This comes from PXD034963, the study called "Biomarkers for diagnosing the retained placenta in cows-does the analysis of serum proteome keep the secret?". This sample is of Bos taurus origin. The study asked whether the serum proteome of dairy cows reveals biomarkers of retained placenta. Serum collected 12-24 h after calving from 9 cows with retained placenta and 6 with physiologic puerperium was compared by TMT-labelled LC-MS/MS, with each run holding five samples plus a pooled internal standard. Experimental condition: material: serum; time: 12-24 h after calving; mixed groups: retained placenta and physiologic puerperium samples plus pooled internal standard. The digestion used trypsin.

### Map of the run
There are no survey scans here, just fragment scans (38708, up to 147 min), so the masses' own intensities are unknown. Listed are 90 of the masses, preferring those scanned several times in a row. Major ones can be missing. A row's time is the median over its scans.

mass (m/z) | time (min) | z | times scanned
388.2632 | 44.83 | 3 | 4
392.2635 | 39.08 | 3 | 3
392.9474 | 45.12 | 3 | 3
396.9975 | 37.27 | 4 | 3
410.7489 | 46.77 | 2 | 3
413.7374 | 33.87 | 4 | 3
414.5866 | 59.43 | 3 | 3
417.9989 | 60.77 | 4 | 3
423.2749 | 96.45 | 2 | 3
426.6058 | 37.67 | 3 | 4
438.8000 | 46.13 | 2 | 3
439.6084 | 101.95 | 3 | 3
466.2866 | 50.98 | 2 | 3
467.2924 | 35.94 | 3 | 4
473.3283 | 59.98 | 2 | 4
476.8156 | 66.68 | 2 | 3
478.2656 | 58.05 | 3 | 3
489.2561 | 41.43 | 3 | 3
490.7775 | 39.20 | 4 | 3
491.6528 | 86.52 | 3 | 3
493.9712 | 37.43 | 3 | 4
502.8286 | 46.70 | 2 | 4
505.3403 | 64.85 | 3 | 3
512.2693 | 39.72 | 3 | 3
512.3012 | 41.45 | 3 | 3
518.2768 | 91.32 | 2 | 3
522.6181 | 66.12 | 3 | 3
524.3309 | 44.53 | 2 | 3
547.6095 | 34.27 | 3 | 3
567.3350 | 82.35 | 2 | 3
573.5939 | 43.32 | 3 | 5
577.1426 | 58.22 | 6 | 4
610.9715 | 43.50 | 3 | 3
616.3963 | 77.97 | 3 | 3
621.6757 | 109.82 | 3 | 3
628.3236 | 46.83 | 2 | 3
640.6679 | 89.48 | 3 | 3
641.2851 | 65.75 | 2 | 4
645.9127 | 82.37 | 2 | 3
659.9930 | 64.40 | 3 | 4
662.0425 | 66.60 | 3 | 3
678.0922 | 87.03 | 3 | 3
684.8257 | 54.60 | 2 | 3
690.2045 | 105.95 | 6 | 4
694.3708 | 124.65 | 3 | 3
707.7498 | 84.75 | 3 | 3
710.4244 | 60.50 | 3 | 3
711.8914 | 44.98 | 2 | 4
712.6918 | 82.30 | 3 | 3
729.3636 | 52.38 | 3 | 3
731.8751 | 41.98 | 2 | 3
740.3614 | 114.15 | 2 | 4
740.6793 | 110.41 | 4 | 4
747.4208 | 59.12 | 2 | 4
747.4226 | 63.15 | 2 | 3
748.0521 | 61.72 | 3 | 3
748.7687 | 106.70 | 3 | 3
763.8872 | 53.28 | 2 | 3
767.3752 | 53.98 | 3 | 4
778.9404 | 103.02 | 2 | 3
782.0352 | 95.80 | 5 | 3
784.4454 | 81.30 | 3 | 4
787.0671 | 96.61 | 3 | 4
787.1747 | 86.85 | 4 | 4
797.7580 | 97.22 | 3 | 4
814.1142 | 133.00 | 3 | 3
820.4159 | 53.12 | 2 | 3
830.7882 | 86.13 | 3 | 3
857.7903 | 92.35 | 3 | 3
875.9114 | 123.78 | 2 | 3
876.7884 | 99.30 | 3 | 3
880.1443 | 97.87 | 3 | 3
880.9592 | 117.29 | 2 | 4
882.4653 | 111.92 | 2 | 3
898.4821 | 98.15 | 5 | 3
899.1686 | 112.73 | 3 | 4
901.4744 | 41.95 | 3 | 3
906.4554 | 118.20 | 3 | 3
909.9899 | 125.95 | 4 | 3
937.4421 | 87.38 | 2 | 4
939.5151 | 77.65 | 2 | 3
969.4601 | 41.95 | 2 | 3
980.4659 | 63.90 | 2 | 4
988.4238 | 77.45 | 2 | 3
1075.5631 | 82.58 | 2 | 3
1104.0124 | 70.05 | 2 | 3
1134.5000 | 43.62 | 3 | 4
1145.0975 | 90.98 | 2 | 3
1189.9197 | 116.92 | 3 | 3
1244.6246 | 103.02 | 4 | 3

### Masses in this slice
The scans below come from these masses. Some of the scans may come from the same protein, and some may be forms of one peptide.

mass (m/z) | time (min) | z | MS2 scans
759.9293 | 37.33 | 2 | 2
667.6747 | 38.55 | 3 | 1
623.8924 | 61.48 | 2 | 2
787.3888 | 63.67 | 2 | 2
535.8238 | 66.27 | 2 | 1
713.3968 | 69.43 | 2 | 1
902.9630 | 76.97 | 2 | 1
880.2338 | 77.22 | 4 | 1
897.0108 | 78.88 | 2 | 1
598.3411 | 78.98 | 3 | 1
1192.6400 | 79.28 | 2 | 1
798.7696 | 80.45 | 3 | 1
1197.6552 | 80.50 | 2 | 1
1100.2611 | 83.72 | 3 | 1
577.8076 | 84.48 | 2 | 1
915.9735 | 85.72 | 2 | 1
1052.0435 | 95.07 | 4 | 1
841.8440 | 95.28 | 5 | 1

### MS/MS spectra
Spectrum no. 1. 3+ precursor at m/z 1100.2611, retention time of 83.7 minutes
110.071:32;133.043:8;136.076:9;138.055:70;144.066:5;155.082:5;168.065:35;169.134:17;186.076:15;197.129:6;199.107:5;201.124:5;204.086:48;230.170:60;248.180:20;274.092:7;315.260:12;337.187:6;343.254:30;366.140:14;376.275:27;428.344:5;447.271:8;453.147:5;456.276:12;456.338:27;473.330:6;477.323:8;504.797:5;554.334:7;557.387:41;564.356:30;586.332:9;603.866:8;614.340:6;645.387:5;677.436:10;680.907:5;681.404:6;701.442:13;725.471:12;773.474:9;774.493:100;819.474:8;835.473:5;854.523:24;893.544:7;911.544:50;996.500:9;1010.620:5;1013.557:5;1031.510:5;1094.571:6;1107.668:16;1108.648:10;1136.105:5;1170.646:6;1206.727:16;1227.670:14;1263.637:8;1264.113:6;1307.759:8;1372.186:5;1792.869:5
Best hit: [TMT6plex]-LITPAEGPVVTAQYEC[Carbamidomethyl]LGC[Carbamidomethyl]VHPISTK[TMT6plex] (near certain)
Source protein: Kininogen-1 (KNG1, P01044) (or a close relative)
Matched peaks:
  110.071 imm. H
  133.043 imm. C(cam)
  136.076 imm. Y
  155.082 int GP
  169.134 int PV-CO
  197.129 int PV
  199.107 int TP
  201.124 int VT
  230.170 cleaved tag
  315.260 a1
  343.254 b1
  376.275 y1
  428.344 a2
  447.271 y6-H2O 2+
  453.147 int YEC[Carbamidomethyl]
  456.276 y6 2+
  456.338 b2
  477.323 y2
  557.387 b3
  564.356 y3
  614.340 y9 2+
  677.436 y4
  725.471 b5
  774.493 y5
  854.523 b6
  911.544 b7
  996.500 y15 2+
  1010.620 y7
  1094.571 p-NH3 3+
  1107.668 b9
  1170.646 y8
  1206.727 b10
  1227.670 y9
  1307.759 b11
  1792.869 y13

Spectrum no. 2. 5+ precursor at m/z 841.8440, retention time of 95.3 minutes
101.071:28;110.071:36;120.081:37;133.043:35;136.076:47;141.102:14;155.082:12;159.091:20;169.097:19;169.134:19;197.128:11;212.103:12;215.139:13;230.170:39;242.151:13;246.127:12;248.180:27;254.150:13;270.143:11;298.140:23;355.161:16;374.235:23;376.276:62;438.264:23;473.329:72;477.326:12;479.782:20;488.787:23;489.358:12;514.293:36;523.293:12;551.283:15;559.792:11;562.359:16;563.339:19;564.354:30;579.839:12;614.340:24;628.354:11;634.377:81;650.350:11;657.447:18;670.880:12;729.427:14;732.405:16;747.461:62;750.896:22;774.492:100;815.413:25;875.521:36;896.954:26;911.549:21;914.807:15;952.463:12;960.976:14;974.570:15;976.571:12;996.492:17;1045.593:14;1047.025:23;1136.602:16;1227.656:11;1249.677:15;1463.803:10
Against scan 1, the neutral mass is about 906.42 Da heavier. Recurring here: that scan's y1, y2, y3, y5, y9, y9 2+ and y15 2+. Shifted by that mass: scan 1's b1 to 1249.677 (b9 here), b3 to 1463.803 (b11 here).
Best hit: [TMT6plex]-FSVAIQTC[Carbamidomethyl]LITPAEGPVVTAQYEC[Carbamidomethyl]LGC[Carbamidomethyl]VHPISTK[TMT6plex] (near certain)
Source protein: Kininogen-1 (KNG1, P01044) (or a close relative)
Matched peaks:
  101.071 imm. Q
  110.071 imm. H
  120.081 imm. F
  133.043 imm. C(cam)
  136.076 imm. Y
  141.102 int PA-CO
  155.082 int GP
  169.097 int PA
  169.134 int PV-CO
  197.128 int PV
  215.139 int IT
  230.170 cleaved tag
  242.151 int IQ
  254.150 int GPV
  270.143 int TPA
  298.140 int PAE
  355.161 int PAEG
  376.276 y1
  477.326 y2
  551.283 int PAEGPV
  563.339 b3
  564.354 y3
  614.340 y9 2+
  634.377 b4
  670.880 y10 2+
  747.461 b5
  750.896 y11 2+
  774.492 y5
  815.413 y12 2+
  875.521 b6
  896.954 y13 2+
  911.549 y6
  914.807 y23 3+
  952.463 y14-NH3 2+
  960.976 y14 2+
  976.571 b7
  996.492 y15 2+
  1047.025 y16 2+
  1136.602 b8
  1227.656 y9
  1249.677 b9
  1463.803 b11

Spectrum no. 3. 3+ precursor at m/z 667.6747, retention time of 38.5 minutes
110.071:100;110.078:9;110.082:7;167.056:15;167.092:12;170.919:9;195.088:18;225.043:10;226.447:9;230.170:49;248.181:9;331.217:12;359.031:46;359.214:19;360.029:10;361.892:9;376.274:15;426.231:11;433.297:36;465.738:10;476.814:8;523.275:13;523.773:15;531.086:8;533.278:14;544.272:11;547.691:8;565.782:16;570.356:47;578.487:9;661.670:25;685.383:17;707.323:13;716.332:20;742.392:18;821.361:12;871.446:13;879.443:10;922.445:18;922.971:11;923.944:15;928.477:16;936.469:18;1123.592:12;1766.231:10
Best hit: [TMT6plex]-EQGPTHGHGWDHGK[TMT6plex] (near certain)
Source protein: Kininogen-1 (KNG1, P01044) (or a close relative)
Matched peaks:
  110.071 imm. H
  167.092 int HG-CO
  195.088 int HG
  230.170 cleaved tag
  331.217 a1
  359.214 b1
  376.274 y1
  433.297 y2
  533.278 y7 2+
  565.782 b9 2+
  570.356 y3
  661.670 p-H2O 3+
  685.383 y4
  707.323 b11-H2O 2+
  716.332 b11 2+
  742.392 b5
  871.446 y5
  879.443 b6
  928.477 y6
  936.469 b7

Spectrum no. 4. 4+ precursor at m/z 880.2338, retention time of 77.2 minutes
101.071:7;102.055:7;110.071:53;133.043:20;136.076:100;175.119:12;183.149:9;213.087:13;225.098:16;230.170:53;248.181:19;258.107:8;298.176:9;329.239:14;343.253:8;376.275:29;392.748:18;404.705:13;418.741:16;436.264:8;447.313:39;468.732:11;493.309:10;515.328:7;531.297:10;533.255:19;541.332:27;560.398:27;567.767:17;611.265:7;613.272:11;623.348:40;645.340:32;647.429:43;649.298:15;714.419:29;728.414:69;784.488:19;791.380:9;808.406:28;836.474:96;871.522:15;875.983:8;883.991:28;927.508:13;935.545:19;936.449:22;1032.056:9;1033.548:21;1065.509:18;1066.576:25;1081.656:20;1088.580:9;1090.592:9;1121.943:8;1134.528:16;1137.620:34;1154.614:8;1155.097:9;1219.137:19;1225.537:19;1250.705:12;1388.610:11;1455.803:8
Best hit: [TMT6plex]-LC[Carbamidomethyl]AGC[Carbamidomethyl]PK[TMT6plex]PIPVDSPDLEEPLSHSIAK[TMT6plex] (near certain)
Source protein: Kininogen-1 (KNG1, P01044)
Matched peaks:
  102.055 imm. E
  110.071 imm. H
  133.043 imm. C(cam)
  213.087 int PD
  225.098 int SH
  230.170 cleaved tag
  298.176 int PLS
  343.253 b1
  376.275 y1
  392.748 y5 2+
  436.264 y6 2+
  447.313 y2
  541.332 y8 2+
  560.398 y3
  611.265 int PVDSPD
  623.348 b7 2+
  647.429 y4
  728.414 b9 2+
  784.488 y5
  791.380 b5
  871.522 y6
  875.983 p-NH3 4+
  883.991 b12 2+
  927.508 b13 2+
  1032.056 y17 2+
  1033.548 b15 2+
  1081.656 y8
  1088.580 y18 2+
  1154.614 b17 2+
  1219.137 b18 2+
Another precursor seems to contribute: [TMT6plex]-SVDNYQEC[Carbamidomethyl]YLAMVPSHAVVAR, charge 3, m/z 880.10; its peaks: y1 175.119, y5 515.328, b3 531.297, b4 645.340, b5 808.406, y8 836.474, y9 935.545, b7 1065.509, y10 1066.576, y11 1137.620, b8 1225.537, y12 1250.705

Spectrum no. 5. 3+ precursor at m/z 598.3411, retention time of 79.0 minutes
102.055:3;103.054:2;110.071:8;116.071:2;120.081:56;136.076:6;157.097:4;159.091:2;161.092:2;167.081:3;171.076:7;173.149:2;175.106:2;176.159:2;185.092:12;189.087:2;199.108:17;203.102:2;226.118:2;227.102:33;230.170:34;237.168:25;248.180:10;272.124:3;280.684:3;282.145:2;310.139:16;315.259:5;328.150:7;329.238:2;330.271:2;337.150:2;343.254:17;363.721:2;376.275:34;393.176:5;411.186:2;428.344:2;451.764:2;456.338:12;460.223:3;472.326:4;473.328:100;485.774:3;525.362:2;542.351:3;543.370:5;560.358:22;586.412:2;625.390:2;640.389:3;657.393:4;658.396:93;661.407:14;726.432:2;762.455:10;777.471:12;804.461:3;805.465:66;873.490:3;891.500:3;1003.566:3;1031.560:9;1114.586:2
Best hit: [TMT6plex]-LISDFPETTSPK[TMT6plex] (near certain)
Source protein: Kininogen-1 (KNG1, P01044) (or a close relative)
Matched peaks:
  102.055 imm. E
  120.081 imm. F
  157.097 int SP-CO
  161.092 int TS-CO
  167.081 int SP-H2O
  171.076 int TS-H2O
  175.106 int TT-CO
  185.092 int SP
  189.087 int TS
  199.108 int PE-CO
  203.102 int TT
  227.102 int PE
  230.170 cleaved tag
  237.168 y2 2+
  280.684 y3 2+
  310.139 int PET-H2O
  315.259 a1
  328.150 int PET
  343.254 b1
  376.275 y1
  428.344 a2
  456.338 b2
  473.328 y2
  485.774 y7-H2O 2+
  525.362 b3-H2O
  542.351 y3-H2O
  543.370 b3
  560.358 y3
  640.389 b4-H2O
  658.396 b4
  661.407 y4
  762.455 y5
  777.471 a5
  805.465 b5
  873.490 y6-H2O
  891.500 y6
  1003.566 a7
  1031.560 b7

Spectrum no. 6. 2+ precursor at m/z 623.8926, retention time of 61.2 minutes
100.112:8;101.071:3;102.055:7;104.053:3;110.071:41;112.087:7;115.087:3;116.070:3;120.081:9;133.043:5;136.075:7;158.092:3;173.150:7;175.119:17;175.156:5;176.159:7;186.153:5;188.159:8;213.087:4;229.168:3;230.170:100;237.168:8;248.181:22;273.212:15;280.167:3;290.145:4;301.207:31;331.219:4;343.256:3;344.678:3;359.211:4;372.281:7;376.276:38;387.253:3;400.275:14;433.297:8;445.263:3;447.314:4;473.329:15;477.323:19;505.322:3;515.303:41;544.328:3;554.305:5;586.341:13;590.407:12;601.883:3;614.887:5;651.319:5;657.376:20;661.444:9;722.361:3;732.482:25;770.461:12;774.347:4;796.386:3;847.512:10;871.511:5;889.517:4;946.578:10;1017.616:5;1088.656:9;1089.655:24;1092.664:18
Best hit: [TMT6plex]-AVDAALTK[TMT6plex] (near certain)
Source protein: Kininogen-1 (KNG1, P01044) (or a close relative)
Matched peaks:
  230.170 cleaved tag
  273.212 a1
  301.207 b1
  372.281 a2
  376.276 y1
  400.275 b2
  477.323 y2
  515.303 b3
  586.341 b4
  590.407 y3
  614.887 p-H2O 2+
  657.376 b5
  661.444 y4
  732.482 y5
  770.461 b6
  847.512 y6
  871.511 b7
  946.578 y7

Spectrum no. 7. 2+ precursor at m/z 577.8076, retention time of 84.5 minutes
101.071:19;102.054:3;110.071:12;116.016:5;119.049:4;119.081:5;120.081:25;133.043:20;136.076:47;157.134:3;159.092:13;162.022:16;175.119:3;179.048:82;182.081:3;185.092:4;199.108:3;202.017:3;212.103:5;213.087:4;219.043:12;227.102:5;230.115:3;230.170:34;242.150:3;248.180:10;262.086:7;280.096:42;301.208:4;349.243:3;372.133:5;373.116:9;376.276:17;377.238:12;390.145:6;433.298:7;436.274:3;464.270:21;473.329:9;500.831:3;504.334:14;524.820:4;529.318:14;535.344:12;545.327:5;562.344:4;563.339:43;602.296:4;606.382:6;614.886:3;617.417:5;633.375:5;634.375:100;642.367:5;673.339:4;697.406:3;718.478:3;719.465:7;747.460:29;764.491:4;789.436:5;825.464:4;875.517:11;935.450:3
Against scan 2, the neutral mass is about 3050.58 Da lighter. Recurring here: scan 2's b3, b4, b5 and b6.
Best hit: [TMT6plex]-FSVAIQTC[Carbamidomethyl] (near certain)
Source protein: Kininogen-1 (KNG1, P01044) (or a close relative)
Matched peaks:
  101.071 imm. Q
  120.081 imm. F
  133.043 imm. C(cam)
  179.048 y1
  212.103 int QT-H2O
  230.115 int QT
  230.170 cleaved tag
  242.150 int IQ
  262.086 y2-H2O
  280.096 y2
  349.243 a1
  377.238 b1
  390.145 y3-H2O
  436.274 a2
  464.270 b2
  535.344 a3
  545.327 b3-H2O
  563.339 b3
  606.382 a4
  634.375 b4
  673.339 y6-H2O
  719.465 a5
  747.460 b5
  875.517 b6

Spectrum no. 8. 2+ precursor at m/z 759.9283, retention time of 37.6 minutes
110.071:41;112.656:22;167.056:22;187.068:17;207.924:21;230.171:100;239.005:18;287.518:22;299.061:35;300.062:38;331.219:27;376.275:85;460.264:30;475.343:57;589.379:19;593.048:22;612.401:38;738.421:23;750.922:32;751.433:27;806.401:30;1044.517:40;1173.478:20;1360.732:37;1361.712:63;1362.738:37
Best hit: [TMT6plex]-TEGSTTTHVK[TMT6plex] (near certain)
Source protein: a variant or close relative of Kininogen-1 (KNG1, P01044)
Matched peaks:
  110.071 imm. H
  230.171 cleaved tag
  331.219 b1
  376.275 y1
  460.264 b2
  475.343 y2
  612.401 y3
  750.922 p-H2O 2+
  806.401 b6
  1044.517 b8

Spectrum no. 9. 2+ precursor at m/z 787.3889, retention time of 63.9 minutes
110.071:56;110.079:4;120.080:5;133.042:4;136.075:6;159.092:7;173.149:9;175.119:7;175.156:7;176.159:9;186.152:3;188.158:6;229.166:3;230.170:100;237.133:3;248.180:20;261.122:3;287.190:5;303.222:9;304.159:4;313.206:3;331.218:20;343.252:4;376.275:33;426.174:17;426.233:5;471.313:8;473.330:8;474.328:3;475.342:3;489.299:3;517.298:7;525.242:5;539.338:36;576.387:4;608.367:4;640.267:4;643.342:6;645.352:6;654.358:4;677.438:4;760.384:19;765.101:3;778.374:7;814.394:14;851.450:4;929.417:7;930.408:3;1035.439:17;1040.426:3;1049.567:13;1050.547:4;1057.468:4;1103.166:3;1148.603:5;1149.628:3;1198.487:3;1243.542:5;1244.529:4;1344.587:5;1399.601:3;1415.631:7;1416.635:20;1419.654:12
Best hit: [TMT6plex]-TWQDC[Carbamidomethyl]DYK[TMT6plex] (near certain)
Source protein: Kininogen-1 (KNG1, P01044) (or a close relative)
Matched peaks:
  133.042 imm. C(cam)
  136.075 imm. Y
  159.092 imm. W
  230.170 cleaved tag
  303.222 a1
  331.218 b1
  376.275 y1
  489.299 a2
  517.298 b2
  539.338 y2
  645.352 b3
  654.358 y3
  760.384 b4
  778.374 p-H2O 2+
  814.394 y4
  929.417 y5
  1035.439 b6
  1057.468 y6
  1198.487 b7
  1243.542 y7

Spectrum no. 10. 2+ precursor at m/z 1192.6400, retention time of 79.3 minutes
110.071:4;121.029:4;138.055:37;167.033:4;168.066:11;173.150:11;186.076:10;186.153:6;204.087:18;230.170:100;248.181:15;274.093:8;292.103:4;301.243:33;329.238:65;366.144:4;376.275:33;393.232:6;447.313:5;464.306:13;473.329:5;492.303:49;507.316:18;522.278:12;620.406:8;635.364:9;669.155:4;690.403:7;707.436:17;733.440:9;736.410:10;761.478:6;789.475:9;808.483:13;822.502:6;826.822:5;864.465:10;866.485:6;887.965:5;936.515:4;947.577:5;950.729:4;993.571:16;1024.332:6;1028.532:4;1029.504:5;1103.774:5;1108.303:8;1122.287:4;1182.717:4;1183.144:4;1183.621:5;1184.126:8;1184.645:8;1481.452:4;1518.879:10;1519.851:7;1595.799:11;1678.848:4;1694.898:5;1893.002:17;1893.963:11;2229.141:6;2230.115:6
Best hit: [TMT6plex]-VYPTVNC[Carbamidomethyl]QSLGQTSLMK[TMT6plex] (near certain)
Source protein: a variant or close relative of Kininogen-1 (KNG1, P01044)
Matched peaks:
  230.170 cleaved tag
  301.243 a1
  329.238 b1
  376.275 y1
  464.306 a2
  492.303 b2
  507.316 y2
  620.406 y3
  690.403 b4
  707.436 y4
  761.478 a5
  789.475 b5
  808.483 y5
  993.571 y7
  1028.532 y16 2+
  1183.621 p-H2O 2+
  1184.126 p-NH3 2+
  1595.799 y12
  1694.898 y13
  1893.002 y15

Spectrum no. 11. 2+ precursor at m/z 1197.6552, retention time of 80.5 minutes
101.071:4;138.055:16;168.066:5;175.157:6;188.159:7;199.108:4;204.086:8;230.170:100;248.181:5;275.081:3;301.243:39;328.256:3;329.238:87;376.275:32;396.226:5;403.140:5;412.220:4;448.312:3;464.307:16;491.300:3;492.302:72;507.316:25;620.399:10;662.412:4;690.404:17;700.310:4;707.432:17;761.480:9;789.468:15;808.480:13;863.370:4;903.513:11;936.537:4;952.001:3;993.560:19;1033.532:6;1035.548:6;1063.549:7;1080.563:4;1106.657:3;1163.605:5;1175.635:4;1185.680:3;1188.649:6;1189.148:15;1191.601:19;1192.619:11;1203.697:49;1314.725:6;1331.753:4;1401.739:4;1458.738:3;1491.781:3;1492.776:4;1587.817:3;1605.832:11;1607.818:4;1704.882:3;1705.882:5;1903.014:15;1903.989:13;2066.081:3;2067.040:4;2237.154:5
Best hit: [TMT6plex]-VYPTVNC[Carbamidomethyl]QPLGQTSLMK[TMT6plex] (near certain)
Source protein: Kininogen-1 (KNG1, P01044) (or a close relative)
Matched peaks:
  101.071 imm. Q
  199.108 int PT
  230.170 cleaved tag
  275.081 int NC[Carbamidomethyl]
  301.243 a1
  329.238 b1
  376.275 y1
  396.226 int QPLG
  403.140 int NC[Carbamidomethyl]Q
  412.220 int PTVN
  464.307 a2
  492.302 b2
  507.316 y2
  620.399 y3
  662.412 a4
  690.404 b4
  700.310 int PTVNC[Carbamidomethyl]Q
  707.432 y4
  761.480 a5
  789.468 b5
  808.480 y5
  903.513 b6
  936.537 y6
  952.001 y15 2+
  993.560 y7
  1033.532 y16 2+
  1035.548 a7
  1063.549 b7
  1163.605 a8
  1185.680 y9-H2O
  1188.649 p-H2O 2+
  1189.148 p-H2O 2+ isotope
  1191.601 b8
  1203.697 y9
  1314.725 y10-NH3
  1331.753 y10
  1401.739 b10
  1491.781 y11
  1492.776 y11 isotope
  1587.817 y12-H2O
  1605.832 y12
  1704.882 y13
  1705.882 y13 isotope

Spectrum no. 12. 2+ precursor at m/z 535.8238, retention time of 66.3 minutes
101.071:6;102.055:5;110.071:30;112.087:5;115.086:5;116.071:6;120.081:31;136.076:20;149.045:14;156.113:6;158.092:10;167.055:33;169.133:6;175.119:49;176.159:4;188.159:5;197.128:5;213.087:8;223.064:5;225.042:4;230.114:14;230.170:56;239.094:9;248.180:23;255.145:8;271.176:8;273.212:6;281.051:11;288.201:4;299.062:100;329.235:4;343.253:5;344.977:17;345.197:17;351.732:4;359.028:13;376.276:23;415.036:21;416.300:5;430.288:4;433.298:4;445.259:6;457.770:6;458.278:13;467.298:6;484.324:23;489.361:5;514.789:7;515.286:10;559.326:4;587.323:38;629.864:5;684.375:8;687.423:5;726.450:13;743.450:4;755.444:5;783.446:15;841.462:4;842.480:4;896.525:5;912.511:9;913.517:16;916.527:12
Best hit: [TMT6plex]-DLEPVLR (near certain)
Source protein: Kininogen-1 (KNG1, P01044) (or a close relative)
Matched peaks:
  102.055 imm. E
  112.087 imm. R-NH3
  158.092 y1-NH3
  175.119 y1
  230.170 cleaved tag
  271.176 y2-NH3
  288.201 y2
  345.197 b1
  430.288 a2
  458.278 b2
  467.298 y4-NH3
  484.324 y4
  559.326 a3
  587.323 b3
  684.375 b4
  726.450 y6
  755.444 a5
  783.446 b5
  896.525 b6

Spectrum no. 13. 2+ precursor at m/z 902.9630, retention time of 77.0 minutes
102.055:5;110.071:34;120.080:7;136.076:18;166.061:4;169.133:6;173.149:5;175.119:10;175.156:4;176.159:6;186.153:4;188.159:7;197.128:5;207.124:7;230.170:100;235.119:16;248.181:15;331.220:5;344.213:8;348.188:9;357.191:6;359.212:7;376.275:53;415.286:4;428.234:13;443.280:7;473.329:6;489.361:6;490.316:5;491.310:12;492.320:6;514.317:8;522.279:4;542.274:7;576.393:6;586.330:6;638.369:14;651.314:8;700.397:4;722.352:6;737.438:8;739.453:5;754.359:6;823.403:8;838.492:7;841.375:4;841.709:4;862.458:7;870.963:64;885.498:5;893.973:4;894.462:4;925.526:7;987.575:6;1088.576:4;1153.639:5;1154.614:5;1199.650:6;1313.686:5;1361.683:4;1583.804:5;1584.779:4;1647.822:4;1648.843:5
Best hit: [TMT6plex]-M[Oxidation]DNPDTFYSLK[TMT6plex] (near certain)
Source protein: Kininogen-1 (KNG1, P01044) (or a close relative)
Matched peaks:
  120.080 imm. F
  136.076 imm. Y
  230.170 cleaved tag
  376.275 y1
  428.234 b2-CH4SO
  489.361 y2
  542.274 b3-CH4SO
  576.393 y3
  739.453 y4
  754.359 b5-CH4SO
  870.963 p-CH4SO 2+
  893.973 p-H2O 2+
  894.462 p-NH3 2+
  987.575 y6
  1199.650 y8
  1313.686 y9

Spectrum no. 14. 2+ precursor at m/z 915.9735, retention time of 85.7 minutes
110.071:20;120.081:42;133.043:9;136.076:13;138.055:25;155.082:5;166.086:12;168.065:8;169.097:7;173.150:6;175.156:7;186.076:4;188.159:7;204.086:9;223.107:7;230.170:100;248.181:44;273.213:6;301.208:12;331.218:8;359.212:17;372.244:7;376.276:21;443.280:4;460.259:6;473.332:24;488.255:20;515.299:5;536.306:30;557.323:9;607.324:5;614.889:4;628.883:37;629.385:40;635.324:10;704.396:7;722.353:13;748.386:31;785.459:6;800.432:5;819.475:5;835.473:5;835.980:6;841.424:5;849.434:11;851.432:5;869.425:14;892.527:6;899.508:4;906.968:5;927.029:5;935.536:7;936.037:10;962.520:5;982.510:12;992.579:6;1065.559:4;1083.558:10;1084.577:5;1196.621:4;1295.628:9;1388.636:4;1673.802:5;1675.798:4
Best hit: [TMT6plex]-EEFSFLTPDC[Carbamidomethyl]K[TMT6plex] (near certain)
Source protein: Kininogen-1 (KNG1, P01044) (or a close relative)
Matched peaks:
  120.081 imm. F
  133.043 imm. C(cam)
  230.170 cleaved tag
  331.218 a1
  359.212 b1
  376.276 y1
  460.259 a2
  488.255 b2
  536.306 y2
  607.324 a3
  635.324 b3
  722.353 b4
  748.386 y4
  841.424 a5
  849.434 y5
  869.425 b5
  906.968 p-H2O 2+
  962.520 y6
  982.510 b6
  1083.558 b7
  1196.621 y8
  1295.628 b9

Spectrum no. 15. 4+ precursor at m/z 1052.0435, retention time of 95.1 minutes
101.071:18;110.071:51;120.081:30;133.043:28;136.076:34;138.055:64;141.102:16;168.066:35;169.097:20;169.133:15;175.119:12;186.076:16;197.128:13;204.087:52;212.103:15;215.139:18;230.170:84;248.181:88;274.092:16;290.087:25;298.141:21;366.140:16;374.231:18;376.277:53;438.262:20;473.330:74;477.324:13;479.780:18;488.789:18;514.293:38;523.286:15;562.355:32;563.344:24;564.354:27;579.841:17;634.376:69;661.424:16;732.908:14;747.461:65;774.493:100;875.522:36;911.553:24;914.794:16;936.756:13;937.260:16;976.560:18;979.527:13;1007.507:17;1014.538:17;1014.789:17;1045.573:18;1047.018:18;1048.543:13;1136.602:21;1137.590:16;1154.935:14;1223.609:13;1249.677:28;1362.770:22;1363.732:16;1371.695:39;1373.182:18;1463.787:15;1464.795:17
The same neutral mass as scan 2, at another charge and at about the same time. Shared peaks include that scan's b9, y1, y2, y3, y5, y6, y16 2+ and y23 3+.
Best hit: [TMT6plex]-FSVAIQTC[Carbamidomethyl]LITPAEGPVVTAQYEC[Carbamidomethyl]LGC[Carbamidomethyl]VHPISTK[TMT6plex] (very likely)
Source protein: Kininogen-1 (KNG1, P01044) (or a close relative)
Matched peaks:
  101.071 imm. Q
  110.071 imm. H
  120.081 imm. F
  133.043 imm. C(cam)
  136.076 imm. Y
  141.102 int PA-CO
  169.097 int PA
  169.133 int PV-CO
  197.128 int PV
  215.139 int IT
  230.170 cleaved tag
  298.141 int PAE
  376.277 y1
  477.324 y2
  563.344 b3
  564.354 y3
  634.376 b4
  747.461 b5
  774.493 y5
  875.522 b6
  911.553 y6
  914.794 y23 3+
  976.560 b7
  1047.018 y16 2+
  1136.602 b8
  1137.590 y18-NH3 2+
  1249.677 b9
  1362.770 b10
  1371.695 y23 2+

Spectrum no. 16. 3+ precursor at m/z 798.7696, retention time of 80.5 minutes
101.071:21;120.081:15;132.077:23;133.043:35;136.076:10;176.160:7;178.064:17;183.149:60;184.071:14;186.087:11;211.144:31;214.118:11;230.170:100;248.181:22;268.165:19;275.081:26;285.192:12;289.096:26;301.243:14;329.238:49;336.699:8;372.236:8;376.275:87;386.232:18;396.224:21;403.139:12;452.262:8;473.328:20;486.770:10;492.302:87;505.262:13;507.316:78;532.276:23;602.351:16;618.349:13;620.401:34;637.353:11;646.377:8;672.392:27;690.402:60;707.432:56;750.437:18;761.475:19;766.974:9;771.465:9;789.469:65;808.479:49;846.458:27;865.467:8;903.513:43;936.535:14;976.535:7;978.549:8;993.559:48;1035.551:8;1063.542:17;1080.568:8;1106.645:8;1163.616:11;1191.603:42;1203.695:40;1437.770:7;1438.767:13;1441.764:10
Same neutral mass as scan 11, in a different charge state and at about the same time. Shared peaks include scan 11's y1, y2, y3, y4, y5, y6, y7 and y9.
Best hit: [TMT6plex]-VYPTVNC[Carbamidomethyl]QPLGQTSLMK[TMT6plex] (near certain)
Source protein: Kininogen-1 (KNG1, P01044) (or a close relative)
Matched peaks:
  101.071 imm. Q
  133.043 imm. C(cam)
  136.076 imm. Y
  183.149 int PL-CO
  186.087 int GQ
  211.144 int PL
  214.118 int VN
  230.170 cleaved tag
  268.165 int PLG
  275.081 int NC[Carbamidomethyl]
  289.096 int C[Carbamidomethyl]Q
  301.243 a1
  329.238 b1
  376.275 y1
  396.224 int QPLG
  403.139 int NC[Carbamidomethyl]Q
  492.302 b2
  507.316 y2
  602.351 y9 2+
  620.401 y3
  672.392 b4-H2O
  690.402 b4
  707.432 y4
  761.475 a5
  771.465 b5-H2O
  789.469 b5
  808.479 y5
  903.513 b6
  936.535 y6
  976.535 y7-NH3
  993.559 y7
  1035.551 a7
  1063.542 b7
  1106.645 y8
  1191.603 b8
  1203.695 y9
Another precursor seems to contribute: [TMT6plex]-GSMILDIC[Carbamidomethyl]TK[TMT6plex], charge 2, m/z 798.45; its peaks: b3 505.262, b4 618.349, y3 637.353, y4 750.437, b6 846.458, y5 865.467, y6 978.549

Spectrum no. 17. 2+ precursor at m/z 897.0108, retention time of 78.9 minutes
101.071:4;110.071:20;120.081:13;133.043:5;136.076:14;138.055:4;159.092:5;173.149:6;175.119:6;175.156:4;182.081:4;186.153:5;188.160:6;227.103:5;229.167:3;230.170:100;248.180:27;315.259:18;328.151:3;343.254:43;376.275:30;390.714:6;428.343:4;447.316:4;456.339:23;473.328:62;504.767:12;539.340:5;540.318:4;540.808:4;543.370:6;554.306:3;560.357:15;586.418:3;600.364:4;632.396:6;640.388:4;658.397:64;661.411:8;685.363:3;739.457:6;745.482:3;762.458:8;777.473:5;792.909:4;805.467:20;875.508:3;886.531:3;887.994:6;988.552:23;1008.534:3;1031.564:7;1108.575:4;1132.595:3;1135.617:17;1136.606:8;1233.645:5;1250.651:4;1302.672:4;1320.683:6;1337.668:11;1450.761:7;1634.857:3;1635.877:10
The same neutral mass as scan 5, at another charge and at about the same time. Recurring here: that scan's b4, b5, b7, y1, y2, y3, y4 and y5.
Best hit: [TMT6plex]-LISDFPETTSPK[TMT6plex] (near certain)
Source protein: Kininogen-1 (KNG1, P01044) (or a close relative)
Matched peaks:
  120.081 imm. F
  227.103 int PE
  230.170 cleaved tag
  315.259 a1
  328.151 int PET
  343.254 b1
  376.275 y1
  428.343 a2
  456.339 b2
  473.328 y2
  543.370 b3
  560.357 y3
  640.388 b4-H2O
  658.397 b4
  661.411 y4
  762.458 y5
  777.473 a5
  805.467 b5
  887.994 p-H2O 2+
  988.552 y7
  1031.564 b7
  1132.595 b8
  1135.617 y8
  1233.645 b9
  1250.651 y9
  1302.672 b10-H2O
  1320.683 b10
  1337.668 y10
  1450.761 y11

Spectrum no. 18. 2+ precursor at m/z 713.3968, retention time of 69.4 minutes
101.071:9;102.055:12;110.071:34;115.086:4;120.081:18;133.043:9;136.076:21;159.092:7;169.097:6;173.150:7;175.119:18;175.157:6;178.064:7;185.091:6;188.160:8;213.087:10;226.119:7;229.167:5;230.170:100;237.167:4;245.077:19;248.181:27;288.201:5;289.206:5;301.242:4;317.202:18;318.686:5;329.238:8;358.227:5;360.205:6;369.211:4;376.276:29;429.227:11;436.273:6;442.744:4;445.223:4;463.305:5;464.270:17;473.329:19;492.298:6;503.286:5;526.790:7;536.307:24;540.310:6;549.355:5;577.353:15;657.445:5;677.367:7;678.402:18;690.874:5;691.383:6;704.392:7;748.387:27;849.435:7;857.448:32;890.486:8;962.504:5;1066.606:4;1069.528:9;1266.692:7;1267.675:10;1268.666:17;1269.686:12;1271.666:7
Against scan 14, the neutral mass is about 405.15 Da lighter. The peaks in common include scan 14's y1, y2, y4 and y5. Moved by the same mass: that scan's b4 to 317.202 (b1 here), b5 to 464.270 (b2 here), b6 to 577.353 (b3 here), b7 to 678.402 (b4 here), b9 to 890.486 (b6 here).
Best hit: [TMT6plex]-SFLTPDC[Carbamidomethyl]K[TMT6plex] (near certain)
Source protein: Kininogen-1 (KNG1, P01044) (or a close relative)
Matched peaks:
  120.081 imm. F
  133.043 imm. C(cam)
  230.170 cleaved tag
  289.206 a1
  317.202 b1
  376.276 y1
  436.273 a2
  464.270 b2
  536.307 y2
  549.355 a3
  577.353 b3
  678.402 b4
  704.392 p-H2O 2+
  748.387 y4
  849.435 y5
  890.486 b6

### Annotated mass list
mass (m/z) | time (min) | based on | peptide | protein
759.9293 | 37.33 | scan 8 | [TMT6plex]-TEGSTTTHVK[TMT6plex] | a variant or close relative of KNG1
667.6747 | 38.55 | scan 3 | [TMT6plex]-EQGPTHGHGWDHGK[TMT6plex] | KNG1 (or a close relative)
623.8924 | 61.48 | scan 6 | [TMT6plex]-AVDAALTK[TMT6plex] | KNG1 (or a close relative)
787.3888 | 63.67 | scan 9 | [TMT6plex]-TWQDC[Carbamidomethyl]DYK[TMT6plex] | KNG1 (or a close relative)
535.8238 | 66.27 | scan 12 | [TMT6plex]-DLEPVLR | KNG1 (or a close relative)
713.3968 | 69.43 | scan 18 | [TMT6plex]-SFLTPDC[Carbamidomethyl]K[TMT6plex] | KNG1 (or a close relative)
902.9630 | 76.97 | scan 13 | [TMT6plex]-M[Oxidation]DNPDTFYSLK[TMT6plex] | KNG1 (or a close relative)
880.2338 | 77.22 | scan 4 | [TMT6plex]-LC[Carbamidomethyl]AGC[Carbamidomethyl]PK[TMT6plex]PIPVDSPDLEEPLSHSIAK[TMT6plex] | KNG1
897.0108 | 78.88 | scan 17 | [TMT6plex]-LISDFPETTSPK[TMT6plex] | KNG1 (or a close relative)
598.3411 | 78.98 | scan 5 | [TMT6plex]-LISDFPETTSPK[TMT6plex] | KNG1 (or a close relative)
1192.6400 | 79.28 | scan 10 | [TMT6plex]-VYPTVNC[Carbamidomethyl]QSLGQTSLMK[TMT6plex] | a variant or close relative of KNG1
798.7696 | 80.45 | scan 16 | [TMT6plex]-VYPTVNC[Carbamidomethyl]QPLGQTSLMK[TMT6plex] | KNG1 (or a close relative)
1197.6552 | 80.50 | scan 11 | [TMT6plex]-VYPTVNC[Carbamidomethyl]QPLGQTSLMK[TMT6plex] | KNG1 (or a close relative)
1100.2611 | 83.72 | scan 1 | [TMT6plex]-LITPAEGPVVTAQYEC[Carbamidomethyl]LGC[Carbamidomethyl]VHPISTK[TMT6plex] | KNG1 (or a close relative)
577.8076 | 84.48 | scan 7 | [TMT6plex]-FSVAIQTC[Carbamidomethyl] | KNG1 (or a close relative)
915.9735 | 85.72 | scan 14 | [TMT6plex]-EEFSFLTPDC[Carbamidomethyl]K[TMT6plex] | KNG1 (or a close relative)
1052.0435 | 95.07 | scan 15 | [TMT6plex]-FSVAIQTC[Carbamidomethyl]LITPAEGPVVTAQYEC[Carbamidomethyl]LGC[Carbamidomethyl]VHPISTK[TMT6plex] | KNG1 (or a close relative)
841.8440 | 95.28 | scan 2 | [TMT6plex]-FSVAIQTC[Carbamidomethyl]LITPAEGPVVTAQYEC[Carbamidomethyl]LGC[Carbamidomethyl]VHPISTK[TMT6plex] | KNG1 (or a close relative)

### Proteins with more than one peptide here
- Scans 1, 2, 3, 4, 5, 6, 7, 8, 9, 10, 11, 12, 13, 14, 15, 16, 17 and 18: 15 peptides of Kininogen-1 (KNG1, P01044) or of its close relatives.